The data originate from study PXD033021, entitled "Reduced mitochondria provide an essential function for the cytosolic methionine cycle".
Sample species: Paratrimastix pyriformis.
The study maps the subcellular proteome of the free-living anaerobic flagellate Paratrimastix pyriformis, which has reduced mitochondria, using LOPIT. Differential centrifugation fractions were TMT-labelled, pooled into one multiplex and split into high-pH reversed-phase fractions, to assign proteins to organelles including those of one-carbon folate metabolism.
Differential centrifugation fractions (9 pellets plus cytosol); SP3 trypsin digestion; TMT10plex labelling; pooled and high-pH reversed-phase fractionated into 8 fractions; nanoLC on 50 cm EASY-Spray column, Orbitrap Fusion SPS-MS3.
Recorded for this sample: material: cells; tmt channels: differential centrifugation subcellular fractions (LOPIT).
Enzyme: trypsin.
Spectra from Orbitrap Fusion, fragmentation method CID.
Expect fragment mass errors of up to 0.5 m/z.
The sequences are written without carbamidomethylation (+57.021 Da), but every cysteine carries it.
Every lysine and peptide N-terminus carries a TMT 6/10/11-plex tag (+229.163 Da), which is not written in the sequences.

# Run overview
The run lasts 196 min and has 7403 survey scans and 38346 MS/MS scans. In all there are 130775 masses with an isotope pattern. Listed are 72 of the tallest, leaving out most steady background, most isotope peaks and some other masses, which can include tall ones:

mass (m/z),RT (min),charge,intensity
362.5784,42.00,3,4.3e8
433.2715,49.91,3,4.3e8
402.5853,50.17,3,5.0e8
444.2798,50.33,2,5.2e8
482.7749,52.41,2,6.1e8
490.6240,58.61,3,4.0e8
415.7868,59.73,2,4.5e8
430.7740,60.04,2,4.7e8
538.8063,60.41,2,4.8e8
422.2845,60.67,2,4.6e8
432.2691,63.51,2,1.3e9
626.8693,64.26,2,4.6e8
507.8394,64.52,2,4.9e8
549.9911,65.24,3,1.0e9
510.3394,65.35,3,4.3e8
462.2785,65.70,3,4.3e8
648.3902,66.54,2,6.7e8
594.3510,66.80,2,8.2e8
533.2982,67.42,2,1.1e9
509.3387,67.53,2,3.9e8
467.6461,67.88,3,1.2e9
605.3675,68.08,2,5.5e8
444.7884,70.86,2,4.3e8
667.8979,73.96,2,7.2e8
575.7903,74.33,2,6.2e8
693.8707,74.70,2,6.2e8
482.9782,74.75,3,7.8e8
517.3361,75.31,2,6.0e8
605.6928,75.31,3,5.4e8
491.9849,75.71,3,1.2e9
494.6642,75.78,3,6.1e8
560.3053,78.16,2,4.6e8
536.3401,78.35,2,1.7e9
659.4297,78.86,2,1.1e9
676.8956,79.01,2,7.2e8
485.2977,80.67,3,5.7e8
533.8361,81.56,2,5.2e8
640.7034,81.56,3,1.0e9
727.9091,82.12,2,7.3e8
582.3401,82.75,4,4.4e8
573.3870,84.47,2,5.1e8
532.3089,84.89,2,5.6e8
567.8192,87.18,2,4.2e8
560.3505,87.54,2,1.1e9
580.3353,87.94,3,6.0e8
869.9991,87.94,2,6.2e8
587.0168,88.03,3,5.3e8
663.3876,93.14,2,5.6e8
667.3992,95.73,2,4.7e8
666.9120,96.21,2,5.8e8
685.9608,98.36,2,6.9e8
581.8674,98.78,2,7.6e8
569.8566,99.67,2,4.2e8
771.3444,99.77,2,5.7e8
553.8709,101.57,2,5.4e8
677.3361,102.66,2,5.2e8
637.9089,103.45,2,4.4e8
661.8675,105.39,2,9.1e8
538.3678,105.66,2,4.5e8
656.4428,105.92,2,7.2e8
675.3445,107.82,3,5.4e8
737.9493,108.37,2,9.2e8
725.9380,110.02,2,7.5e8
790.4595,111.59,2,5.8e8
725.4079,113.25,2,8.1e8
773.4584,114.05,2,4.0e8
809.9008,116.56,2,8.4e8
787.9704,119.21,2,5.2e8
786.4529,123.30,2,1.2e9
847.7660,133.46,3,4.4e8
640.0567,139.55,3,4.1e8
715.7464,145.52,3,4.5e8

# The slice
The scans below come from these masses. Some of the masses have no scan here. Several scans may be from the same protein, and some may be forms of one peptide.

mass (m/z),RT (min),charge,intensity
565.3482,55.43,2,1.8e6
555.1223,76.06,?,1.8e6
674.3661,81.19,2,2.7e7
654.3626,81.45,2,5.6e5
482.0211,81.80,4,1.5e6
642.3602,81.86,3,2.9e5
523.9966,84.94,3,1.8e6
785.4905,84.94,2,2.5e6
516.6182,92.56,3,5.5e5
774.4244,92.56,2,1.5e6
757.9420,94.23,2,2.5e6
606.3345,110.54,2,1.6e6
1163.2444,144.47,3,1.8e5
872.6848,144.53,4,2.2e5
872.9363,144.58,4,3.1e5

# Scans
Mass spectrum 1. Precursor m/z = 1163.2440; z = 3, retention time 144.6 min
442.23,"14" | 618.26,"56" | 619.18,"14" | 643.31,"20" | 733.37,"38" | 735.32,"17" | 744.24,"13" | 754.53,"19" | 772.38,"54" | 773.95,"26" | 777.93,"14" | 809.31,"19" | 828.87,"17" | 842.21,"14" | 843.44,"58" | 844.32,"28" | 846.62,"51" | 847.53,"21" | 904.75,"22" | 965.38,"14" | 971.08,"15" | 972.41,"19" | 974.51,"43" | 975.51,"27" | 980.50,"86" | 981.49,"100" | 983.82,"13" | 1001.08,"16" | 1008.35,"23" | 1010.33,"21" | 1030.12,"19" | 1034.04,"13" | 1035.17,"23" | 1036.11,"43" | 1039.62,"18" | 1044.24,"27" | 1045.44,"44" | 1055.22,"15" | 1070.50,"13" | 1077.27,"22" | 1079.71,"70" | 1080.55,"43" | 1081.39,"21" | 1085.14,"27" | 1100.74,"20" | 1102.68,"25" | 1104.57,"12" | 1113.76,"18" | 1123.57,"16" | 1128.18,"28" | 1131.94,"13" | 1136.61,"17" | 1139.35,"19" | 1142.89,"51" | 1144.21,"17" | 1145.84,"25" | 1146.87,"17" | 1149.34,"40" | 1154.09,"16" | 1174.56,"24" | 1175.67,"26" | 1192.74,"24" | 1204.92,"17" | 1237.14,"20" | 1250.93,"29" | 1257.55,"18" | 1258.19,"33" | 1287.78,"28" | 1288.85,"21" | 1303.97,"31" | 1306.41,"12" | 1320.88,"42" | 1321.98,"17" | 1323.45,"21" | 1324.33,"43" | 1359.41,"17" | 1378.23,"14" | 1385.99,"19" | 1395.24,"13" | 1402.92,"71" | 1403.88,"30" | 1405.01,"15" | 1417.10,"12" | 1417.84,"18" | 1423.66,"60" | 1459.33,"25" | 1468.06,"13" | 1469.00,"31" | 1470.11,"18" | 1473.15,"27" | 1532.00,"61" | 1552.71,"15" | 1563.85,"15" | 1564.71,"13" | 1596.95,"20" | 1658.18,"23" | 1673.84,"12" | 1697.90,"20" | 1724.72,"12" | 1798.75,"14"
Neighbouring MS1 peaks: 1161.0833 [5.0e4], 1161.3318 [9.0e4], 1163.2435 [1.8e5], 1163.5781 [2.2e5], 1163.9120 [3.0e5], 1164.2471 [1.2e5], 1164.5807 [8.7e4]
Assignment: ICDDIQAELDQCTTQFQLVHAEVQQLR
Conf.: firm
Protein: RAD50-interacting protein 1 (PAPYR_4774, A0ABQ8UML3)
Peak assignments: 980.50 y8, 1402.92 b10, 1079.71 y9, 1423.66 b22++, 843.44 y7, 618.26 b3, 772.38 y6, 846.62 b5, 1045.44 b7, 1080.55 y9 13C, 974.51 b6, 1320.88 y11, 733.37 b4, 1403.88 b10 13C, 844.32 y7 13C, 1287.78 b9, 975.51 b6 13C, 1175.67 y10-NH3, 1174.56 b8, 1192.74 y10, 1323.45 b20++, 847.53 b5 13C, 1288.85 b9 13C, 643.31 y5, 754.53 y6-H2O, 1257.55 y21++, 619.18 b3 13C, 1378.23 y23++, 1673.84 b12-NH3

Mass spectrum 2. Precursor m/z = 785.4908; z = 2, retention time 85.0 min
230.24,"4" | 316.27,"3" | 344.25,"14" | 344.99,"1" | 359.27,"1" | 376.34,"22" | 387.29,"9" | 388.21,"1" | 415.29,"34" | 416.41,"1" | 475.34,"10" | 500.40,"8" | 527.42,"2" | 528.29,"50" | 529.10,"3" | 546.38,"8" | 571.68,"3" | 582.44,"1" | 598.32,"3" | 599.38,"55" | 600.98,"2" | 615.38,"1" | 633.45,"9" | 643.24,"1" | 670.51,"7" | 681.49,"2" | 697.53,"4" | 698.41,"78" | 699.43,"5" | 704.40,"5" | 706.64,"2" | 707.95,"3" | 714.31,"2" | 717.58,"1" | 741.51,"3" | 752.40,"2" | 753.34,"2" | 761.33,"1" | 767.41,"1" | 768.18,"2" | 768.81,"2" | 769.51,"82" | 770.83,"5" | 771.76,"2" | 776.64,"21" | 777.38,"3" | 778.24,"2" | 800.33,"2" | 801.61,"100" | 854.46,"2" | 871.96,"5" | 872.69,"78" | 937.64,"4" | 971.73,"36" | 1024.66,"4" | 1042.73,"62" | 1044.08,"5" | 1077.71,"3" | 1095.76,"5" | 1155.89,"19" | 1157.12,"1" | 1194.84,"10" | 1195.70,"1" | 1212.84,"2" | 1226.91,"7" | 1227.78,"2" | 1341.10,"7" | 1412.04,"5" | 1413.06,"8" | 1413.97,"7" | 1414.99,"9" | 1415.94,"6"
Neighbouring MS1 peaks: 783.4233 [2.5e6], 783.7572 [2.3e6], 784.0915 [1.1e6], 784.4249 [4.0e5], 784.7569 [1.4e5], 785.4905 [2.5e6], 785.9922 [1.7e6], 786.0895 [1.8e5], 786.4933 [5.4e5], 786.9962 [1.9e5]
Assignment: NAIAVAPASAVK
Conf.: firm
Protein: cAMP-dependent protein kinase type I regulatory subunit (PAPYR_9210, A0ABQ8UAK6)
Peak assignments: 801.61 y6, 769.51 b6, 872.69 y7, 698.41 b5, 1042.73 y9, 599.38 b4, 528.29 b3, 971.73 y8, 415.29 b2, 376.34 y1, 776.64 p-H2O++, 1155.89 y10, 344.25 b1, 1194.84 b11, 475.34 y2, 387.29 a2, 633.45 y4, 500.40 a3, 546.38 y3, 1226.91 y11, 670.51 a5, 699.43 b5 13C, 1095.76 b10, 704.40 y5, 937.64 b8, 529.10 b3 13C, 741.51 a6, 316.27 a1, 1077.71 b10-H2O, 681.49 b5-NH3, 1227.78 y11 13C, 1195.70 b11 13C, 416.41 b2 13C

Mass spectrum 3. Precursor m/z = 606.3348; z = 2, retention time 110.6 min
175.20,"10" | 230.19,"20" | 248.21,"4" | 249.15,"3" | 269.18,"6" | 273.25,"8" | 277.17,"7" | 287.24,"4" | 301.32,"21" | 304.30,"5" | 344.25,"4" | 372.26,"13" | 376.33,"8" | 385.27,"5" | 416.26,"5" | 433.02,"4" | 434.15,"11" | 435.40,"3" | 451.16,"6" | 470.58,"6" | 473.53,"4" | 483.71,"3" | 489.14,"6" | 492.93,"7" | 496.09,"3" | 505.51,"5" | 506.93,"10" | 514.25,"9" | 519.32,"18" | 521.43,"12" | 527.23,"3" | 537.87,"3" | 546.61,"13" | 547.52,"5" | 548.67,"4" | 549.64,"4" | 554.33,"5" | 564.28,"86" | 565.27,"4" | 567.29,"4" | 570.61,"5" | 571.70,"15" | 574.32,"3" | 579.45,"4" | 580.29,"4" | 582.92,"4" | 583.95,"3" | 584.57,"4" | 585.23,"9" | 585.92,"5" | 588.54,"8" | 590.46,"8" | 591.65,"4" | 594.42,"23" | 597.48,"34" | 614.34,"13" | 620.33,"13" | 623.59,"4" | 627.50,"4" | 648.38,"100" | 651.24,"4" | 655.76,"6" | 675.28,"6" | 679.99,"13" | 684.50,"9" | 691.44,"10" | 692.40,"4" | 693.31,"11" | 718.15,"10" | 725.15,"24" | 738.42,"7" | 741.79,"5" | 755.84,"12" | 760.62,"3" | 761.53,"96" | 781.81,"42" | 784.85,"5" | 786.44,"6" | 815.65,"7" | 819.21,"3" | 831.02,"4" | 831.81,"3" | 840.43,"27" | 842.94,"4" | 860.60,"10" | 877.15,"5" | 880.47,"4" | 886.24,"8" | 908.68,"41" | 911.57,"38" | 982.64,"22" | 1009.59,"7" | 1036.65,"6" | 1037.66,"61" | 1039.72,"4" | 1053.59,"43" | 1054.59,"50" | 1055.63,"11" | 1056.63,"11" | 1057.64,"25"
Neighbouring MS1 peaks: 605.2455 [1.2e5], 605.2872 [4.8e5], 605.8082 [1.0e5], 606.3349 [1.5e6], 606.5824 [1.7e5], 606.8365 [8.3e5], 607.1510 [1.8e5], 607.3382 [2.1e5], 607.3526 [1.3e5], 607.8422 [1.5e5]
Assignment: AAFELFER
Conf.: firm
Protein: RAD50-interacting protein 1 (PAPYR_4774, A0ABQ8UML3)
Peak assignments: 648.38 b4, 761.53 b5, 564.28 y4, 1037.66 b7, 908.68 b6, 911.57 y7, 597.48 p-H2O++, 840.43 y6, 301.32 b1, 519.32 b3, 372.26 b2, 693.31 y5, 175.20 y1, 273.25 a1, 1009.59 a7, 304.30 y2, 287.24 y2-NH3, 344.25 a2, 565.27 y4 13C

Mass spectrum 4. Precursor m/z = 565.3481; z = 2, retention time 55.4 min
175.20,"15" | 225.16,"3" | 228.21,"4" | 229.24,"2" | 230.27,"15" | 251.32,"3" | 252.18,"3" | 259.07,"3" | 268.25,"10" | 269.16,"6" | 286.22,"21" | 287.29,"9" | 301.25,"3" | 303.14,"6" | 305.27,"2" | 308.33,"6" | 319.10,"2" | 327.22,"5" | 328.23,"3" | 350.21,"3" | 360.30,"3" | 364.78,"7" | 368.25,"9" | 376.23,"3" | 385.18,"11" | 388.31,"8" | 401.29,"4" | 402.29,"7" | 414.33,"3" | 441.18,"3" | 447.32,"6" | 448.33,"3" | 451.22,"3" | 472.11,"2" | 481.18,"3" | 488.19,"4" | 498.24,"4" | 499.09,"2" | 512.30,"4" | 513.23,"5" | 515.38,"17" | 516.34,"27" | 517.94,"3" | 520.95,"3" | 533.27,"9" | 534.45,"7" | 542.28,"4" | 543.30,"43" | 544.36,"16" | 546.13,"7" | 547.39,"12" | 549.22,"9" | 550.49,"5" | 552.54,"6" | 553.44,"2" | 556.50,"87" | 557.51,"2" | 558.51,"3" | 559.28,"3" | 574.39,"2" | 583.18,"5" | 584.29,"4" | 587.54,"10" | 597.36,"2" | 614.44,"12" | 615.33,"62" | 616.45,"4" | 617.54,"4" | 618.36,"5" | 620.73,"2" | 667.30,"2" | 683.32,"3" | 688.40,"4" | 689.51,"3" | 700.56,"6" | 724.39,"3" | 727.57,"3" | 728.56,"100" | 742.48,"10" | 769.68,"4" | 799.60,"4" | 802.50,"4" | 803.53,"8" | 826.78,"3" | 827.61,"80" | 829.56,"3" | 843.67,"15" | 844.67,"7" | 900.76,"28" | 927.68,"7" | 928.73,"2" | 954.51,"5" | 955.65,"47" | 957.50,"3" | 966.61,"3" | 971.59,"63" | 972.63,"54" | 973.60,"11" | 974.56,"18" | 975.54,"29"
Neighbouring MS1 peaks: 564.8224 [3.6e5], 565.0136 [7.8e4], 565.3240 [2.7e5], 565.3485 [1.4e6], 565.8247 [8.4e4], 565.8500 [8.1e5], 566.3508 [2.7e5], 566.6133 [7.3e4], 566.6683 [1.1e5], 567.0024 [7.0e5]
Assignment: GTQVLVQR
Conf.: firm
Protein: RAD50-interacting protein 1 (PAPYR_4774, A0ABQ8UML3)
Peak assignments: 728.56 b5, 556.50 p-H2O++, 827.61 b6, 615.33 b4, 955.65 b7, 516.34 b3, 286.22 y2-NH3, 515.38 y4, 175.20 y1, 843.67 y7, 614.44 y5, 385.18 y3-NH3, 742.48 y6, 287.29 b1, 388.31 b2, 402.29 y3, 844.67 y7 13C, 303.14 y2, 616.45 b4 13C, 360.30 a2

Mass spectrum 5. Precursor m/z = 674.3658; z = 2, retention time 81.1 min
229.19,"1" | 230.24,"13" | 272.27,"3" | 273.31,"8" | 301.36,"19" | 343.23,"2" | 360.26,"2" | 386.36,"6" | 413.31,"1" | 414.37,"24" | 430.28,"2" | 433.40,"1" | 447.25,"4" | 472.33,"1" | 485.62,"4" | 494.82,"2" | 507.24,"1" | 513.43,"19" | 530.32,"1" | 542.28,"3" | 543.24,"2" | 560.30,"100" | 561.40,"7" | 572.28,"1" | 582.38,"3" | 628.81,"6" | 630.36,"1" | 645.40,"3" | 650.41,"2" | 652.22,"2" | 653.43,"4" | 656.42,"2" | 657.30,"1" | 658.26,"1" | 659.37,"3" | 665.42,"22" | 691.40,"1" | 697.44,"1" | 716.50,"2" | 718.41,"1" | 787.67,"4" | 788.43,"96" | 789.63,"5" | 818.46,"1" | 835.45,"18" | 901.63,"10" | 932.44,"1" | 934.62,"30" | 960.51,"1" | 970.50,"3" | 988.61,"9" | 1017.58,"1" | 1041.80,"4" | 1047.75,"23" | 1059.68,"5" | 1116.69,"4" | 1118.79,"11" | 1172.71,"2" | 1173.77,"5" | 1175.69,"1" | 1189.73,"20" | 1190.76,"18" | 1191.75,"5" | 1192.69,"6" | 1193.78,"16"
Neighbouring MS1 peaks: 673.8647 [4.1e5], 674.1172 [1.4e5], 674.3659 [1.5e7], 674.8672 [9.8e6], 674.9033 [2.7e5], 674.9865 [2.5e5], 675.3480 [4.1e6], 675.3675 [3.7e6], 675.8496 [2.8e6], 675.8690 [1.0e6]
Assignment: AIVCDLSAGGR
Conf.: firm
Protein: Glycoside-Pentoside-Hexuronide:Cation Symporter (MFS) (PAPYR_945, A0ABQ8UY63)
Peak assignments: 560.30 y6, 788.43 b5, 934.62 y9, 414.37 b2, 1047.75 y10, 665.42 p-H2O++, 301.36 b1, 513.43 b3, 835.45 y8, 901.63 b6, 988.61 b7, 273.31 a1, 561.40 y6 13C, 386.36 a2, 1173.77 b10, 789.63 b5 13C, 1059.68 b8, 485.62 a3, 1041.80 b8-H2O, 1116.69 b9, 447.25 y5, 645.40 a4, 542.28 y6-H2O, 272.27 y3-NH3, 970.50 b7-H2O, 343.23 y4-NH3, 360.26 y4

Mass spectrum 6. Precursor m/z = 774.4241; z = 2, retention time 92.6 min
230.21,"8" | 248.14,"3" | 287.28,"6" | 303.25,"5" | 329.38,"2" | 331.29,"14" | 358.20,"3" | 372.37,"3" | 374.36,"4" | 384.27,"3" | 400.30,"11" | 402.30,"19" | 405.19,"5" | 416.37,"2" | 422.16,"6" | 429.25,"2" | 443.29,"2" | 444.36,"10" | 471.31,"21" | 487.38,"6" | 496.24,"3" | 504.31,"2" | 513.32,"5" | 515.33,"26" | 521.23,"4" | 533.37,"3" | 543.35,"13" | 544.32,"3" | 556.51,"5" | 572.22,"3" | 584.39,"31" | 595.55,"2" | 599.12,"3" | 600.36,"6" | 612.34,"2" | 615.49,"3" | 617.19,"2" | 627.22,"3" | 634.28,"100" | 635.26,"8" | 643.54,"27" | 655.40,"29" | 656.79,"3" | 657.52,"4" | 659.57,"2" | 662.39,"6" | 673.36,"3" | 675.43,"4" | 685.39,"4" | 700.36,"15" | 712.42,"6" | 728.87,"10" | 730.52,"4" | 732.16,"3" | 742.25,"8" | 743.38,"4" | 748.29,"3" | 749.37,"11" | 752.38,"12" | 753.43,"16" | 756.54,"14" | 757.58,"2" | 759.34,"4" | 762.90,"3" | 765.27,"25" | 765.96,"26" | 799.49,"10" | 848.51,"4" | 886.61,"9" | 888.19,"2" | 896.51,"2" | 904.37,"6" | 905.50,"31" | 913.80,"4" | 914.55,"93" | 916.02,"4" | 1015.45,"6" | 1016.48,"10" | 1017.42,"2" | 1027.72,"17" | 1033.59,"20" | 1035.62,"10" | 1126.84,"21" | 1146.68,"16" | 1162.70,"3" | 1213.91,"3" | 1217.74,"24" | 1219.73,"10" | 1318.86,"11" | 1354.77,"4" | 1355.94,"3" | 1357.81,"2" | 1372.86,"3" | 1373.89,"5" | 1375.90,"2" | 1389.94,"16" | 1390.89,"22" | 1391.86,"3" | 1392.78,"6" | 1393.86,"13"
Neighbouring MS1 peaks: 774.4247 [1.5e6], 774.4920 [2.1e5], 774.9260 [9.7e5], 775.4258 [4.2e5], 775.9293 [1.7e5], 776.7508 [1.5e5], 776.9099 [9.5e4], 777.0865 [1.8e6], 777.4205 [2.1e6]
Assignment: TAIQGVDLVSCR
Conf.: firm
Protein: RAD50-interacting protein 1 (PAPYR_4774, A0ABQ8UML3)
Peak assignments: 634.28 y5, 914.55 b7, 905.50 y8, 643.54 b4, 515.33 b3, 1217.74 y11, 1126.84 b9, 1033.59 y9, 402.30 b2, 1027.72 b8, 1146.68 y10, 700.36 b5, 331.29 b1, 749.37 y6, 799.49 b6, 1016.48 y9-NH3, 444.36 y8-H2O++, 886.61 a7, 635.26 y5 13C, 422.16 y3, 487.38 a3, 1373.89 b11, 303.25 a1, 405.19 y3-NH3, 521.23 y4, 848.51 y7, 374.36 a2, 384.27 b2-H2O, 615.49 a4, 1213.91 b10, 896.51 b7-H2O, 504.31 y4-NH3, 1017.42 y9-NH3 13C

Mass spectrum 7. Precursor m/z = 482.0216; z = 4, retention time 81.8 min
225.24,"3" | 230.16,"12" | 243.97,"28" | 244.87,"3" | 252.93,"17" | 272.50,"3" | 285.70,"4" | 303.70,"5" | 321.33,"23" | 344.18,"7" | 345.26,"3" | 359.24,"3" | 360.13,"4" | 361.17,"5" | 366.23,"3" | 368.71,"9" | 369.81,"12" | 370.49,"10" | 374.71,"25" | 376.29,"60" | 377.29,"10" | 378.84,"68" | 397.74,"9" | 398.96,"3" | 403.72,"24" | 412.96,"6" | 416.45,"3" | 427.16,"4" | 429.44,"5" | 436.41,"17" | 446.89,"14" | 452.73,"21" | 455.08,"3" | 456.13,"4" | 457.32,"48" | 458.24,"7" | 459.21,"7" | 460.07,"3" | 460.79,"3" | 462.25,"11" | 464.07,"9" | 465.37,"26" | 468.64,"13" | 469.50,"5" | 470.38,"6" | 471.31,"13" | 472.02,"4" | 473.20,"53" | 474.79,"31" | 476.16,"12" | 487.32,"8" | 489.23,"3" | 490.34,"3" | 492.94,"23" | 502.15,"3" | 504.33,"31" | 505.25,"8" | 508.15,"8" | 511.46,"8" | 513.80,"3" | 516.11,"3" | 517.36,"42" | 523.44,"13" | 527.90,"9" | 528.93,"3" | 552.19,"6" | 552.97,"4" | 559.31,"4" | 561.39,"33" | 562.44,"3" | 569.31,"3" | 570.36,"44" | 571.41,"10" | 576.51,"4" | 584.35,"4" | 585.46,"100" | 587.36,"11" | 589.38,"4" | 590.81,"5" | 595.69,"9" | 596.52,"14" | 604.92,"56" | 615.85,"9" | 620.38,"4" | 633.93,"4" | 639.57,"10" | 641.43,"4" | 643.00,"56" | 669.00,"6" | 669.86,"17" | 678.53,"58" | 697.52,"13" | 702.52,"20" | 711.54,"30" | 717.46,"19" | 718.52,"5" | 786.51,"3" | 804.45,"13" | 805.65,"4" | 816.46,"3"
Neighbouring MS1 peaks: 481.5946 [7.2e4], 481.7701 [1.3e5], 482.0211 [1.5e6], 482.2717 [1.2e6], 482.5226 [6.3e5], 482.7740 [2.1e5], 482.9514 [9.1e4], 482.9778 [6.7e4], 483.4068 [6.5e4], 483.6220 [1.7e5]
Assignment: NLLFSHLDDHQK
Conf.: firm
Protein: cAMP-dependent protein kinase type I regulatory subunit (PAPYR_9210, A0ABQ8UAK6)
Peak assignments: 585.46 b8++, 378.84 y4++, 376.29 y1, 678.53 y9++, 643.00 b9++, 604.92 y8++, 457.32 b2, 570.36 b3, 517.36 b11+++, 561.39 y7++, 474.79 b10+++, 504.33 y2, 711.54 b10++, 492.94 y6++, 321.33 y3++, 702.52 b10-H2O++, 717.46 b4, 436.41 y5++, 804.45 b5, 471.31 b6++, 462.25 b6-H2O++, 377.29 y1 13C, 571.41 b3 13C, 527.90 b7++, 505.25 y2 13C, 487.32 y2-NH3, 458.24 b2 13C, 344.18 b1, 718.52 b4 13C, 805.65 b5 13C, 641.43 y3, 786.51 b5-H2O

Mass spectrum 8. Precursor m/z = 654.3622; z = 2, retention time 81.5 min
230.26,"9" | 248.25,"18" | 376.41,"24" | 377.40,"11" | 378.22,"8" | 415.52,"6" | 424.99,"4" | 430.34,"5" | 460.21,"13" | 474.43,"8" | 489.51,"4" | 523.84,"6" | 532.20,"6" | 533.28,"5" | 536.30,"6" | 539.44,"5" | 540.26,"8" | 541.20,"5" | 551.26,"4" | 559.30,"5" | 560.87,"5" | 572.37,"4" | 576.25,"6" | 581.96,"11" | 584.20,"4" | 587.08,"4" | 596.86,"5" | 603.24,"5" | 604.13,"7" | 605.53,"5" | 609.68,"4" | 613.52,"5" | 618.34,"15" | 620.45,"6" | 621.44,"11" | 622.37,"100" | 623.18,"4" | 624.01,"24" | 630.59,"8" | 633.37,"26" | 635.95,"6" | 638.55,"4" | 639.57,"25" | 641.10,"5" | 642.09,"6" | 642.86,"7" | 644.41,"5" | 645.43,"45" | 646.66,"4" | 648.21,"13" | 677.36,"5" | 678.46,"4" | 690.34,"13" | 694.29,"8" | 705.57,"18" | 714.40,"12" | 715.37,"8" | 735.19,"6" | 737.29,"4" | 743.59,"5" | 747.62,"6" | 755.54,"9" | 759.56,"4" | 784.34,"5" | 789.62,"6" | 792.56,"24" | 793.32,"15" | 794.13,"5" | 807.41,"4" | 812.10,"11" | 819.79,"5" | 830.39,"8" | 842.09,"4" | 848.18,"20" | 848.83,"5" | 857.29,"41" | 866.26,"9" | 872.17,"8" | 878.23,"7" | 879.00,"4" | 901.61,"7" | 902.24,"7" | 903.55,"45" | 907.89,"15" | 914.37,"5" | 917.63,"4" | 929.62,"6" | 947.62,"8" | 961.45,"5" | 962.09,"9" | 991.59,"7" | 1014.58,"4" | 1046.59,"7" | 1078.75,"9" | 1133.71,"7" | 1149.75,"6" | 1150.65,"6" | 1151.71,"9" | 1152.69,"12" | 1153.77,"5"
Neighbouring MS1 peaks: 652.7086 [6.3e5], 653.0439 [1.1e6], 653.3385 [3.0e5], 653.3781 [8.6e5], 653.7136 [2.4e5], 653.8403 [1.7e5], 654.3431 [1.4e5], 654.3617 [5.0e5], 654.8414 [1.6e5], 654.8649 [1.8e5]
Assignment: SLMEASVVSR
Conf.: good
Protein: Uncharacterized protein (PAPYR_4609, A0ABQ8UPR5)
Peak assignments: 645.43 p-H2O++, 848.18 b6, 618.34 y6, 690.34 b4, 460.21 y4, 830.39 b6-H2O, 1046.59 b8, 991.59 y9, 1133.71 b9, 430.34 b2

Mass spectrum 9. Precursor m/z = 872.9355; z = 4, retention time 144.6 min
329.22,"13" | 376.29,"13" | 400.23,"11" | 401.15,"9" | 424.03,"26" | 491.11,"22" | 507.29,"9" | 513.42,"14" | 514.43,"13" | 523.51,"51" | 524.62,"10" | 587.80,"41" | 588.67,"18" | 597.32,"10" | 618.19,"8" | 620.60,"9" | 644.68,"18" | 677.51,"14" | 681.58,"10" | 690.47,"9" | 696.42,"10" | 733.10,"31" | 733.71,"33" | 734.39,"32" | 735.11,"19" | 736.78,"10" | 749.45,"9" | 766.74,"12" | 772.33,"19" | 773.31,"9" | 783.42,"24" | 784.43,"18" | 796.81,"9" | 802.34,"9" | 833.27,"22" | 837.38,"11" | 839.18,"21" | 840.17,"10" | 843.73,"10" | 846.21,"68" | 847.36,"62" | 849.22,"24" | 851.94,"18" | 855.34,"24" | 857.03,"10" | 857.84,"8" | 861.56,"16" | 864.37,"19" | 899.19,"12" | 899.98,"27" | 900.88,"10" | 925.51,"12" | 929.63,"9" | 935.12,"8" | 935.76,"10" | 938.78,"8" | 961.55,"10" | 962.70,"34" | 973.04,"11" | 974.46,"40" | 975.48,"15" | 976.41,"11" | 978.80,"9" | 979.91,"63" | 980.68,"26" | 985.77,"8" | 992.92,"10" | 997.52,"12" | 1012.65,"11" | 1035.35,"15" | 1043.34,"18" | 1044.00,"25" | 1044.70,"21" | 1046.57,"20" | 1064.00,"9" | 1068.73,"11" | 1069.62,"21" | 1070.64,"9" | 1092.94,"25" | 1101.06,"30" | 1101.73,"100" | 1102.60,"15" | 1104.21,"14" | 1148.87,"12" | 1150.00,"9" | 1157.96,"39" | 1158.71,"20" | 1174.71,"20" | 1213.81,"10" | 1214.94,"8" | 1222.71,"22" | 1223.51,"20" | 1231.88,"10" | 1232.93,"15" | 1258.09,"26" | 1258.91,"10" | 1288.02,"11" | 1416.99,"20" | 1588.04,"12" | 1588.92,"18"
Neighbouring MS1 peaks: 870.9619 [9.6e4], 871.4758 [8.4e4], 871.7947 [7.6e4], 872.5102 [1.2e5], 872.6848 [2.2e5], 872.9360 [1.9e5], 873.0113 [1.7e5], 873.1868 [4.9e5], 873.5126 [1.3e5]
Assignment: ICDDIQAELDQCTTQFQLVHAEVQQLR at M+1
Conf.: fair
Not ruled out: ICDDIQAELDQCTTQ(+0.98)FQLVHAEVQQLR (speculative)
Protein: RAD50-interacting protein 1 (PAPYR_4774, A0ABQ8UML3)
Peak assignments, taking the likeliest candidate: 846.21 b5, 979.91 y16++, 523.51 b7++, 587.80 b8++, 974.46 b6, 1157.96 y19++, 734.39 y18+++ or y12++, 733.10 b4, 1101.06 y18++, 849.22 y14++, 1174.71 b8 or y10-H2O, 772.33 y6, 975.48 b6 13C, 773.31 y6 13C, 618.19 b3

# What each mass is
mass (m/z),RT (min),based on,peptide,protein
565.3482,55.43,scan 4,GTQVLVQR,RAD50-interacting protein 1 (A0ABQ8UML3)
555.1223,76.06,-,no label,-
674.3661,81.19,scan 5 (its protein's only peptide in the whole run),AIVCDLSAGGR,Glycoside-Pentoside-Hexuronide:Cation Symporter (MFS) (A0ABQ8UY63) (rests on one peptide)
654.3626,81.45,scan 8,SLMEASVVSR,Uncharacterized protein (A0ABQ8UPR5)
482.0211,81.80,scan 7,NLLFSHLDDHQK,cAMP-dependent protein kinase type I regulatory subunit (A0ABQ8UAK6)
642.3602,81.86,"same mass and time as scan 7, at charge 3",NLLFSHLDDHQK,cAMP-dependent protein kinase type I regulatory subunit (A0ABQ8UAK6)
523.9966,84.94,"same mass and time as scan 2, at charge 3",NAIAVAPASAVK,cAMP-dependent protein kinase type I regulatory subunit (A0ABQ8UAK6)
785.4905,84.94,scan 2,NAIAVAPASAVK,cAMP-dependent protein kinase type I regulatory subunit (A0ABQ8UAK6)
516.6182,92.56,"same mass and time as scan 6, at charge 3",TAIQGVDLVSCR,RAD50-interacting protein 1 (A0ABQ8UML3)
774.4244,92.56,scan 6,TAIQGVDLVSCR,RAD50-interacting protein 1 (A0ABQ8UML3)
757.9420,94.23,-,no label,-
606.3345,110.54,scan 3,AAFELFER,RAD50-interacting protein 1 (A0ABQ8UML3)
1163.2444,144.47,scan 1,ICDDIQAELDQCTTQFQLVHAEVQQLR,RAD50-interacting protein 1 (A0ABQ8UML3)
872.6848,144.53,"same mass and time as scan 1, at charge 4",ICDDIQAELDQCTTQFQLVHAEVQQLR,RAD50-interacting protein 1 (A0ABQ8UML3)
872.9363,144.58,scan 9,ICDDIQAELDQCTTQFQLVHAEVQQLR at M+1 (uncertain),RAD50-interacting protein 1 (A0ABQ8UML3)

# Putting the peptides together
- Scans 1, 3, 4, 6 and 9: 4 peptides of RAD50-interacting protein 1 (PAPYR_4774, A0ABQ8UML3). These scans cover residues 64-90, 153-172 and 731-738 of its 780 residues.
- Scans 2 and 7: 2 peptides of cAMP-dependent protein kinase type I regulatory subunit (PAPYR_9210, A0ABQ8UAK6). These scans cover residues 111-122 and 146-157 of its 396 residues.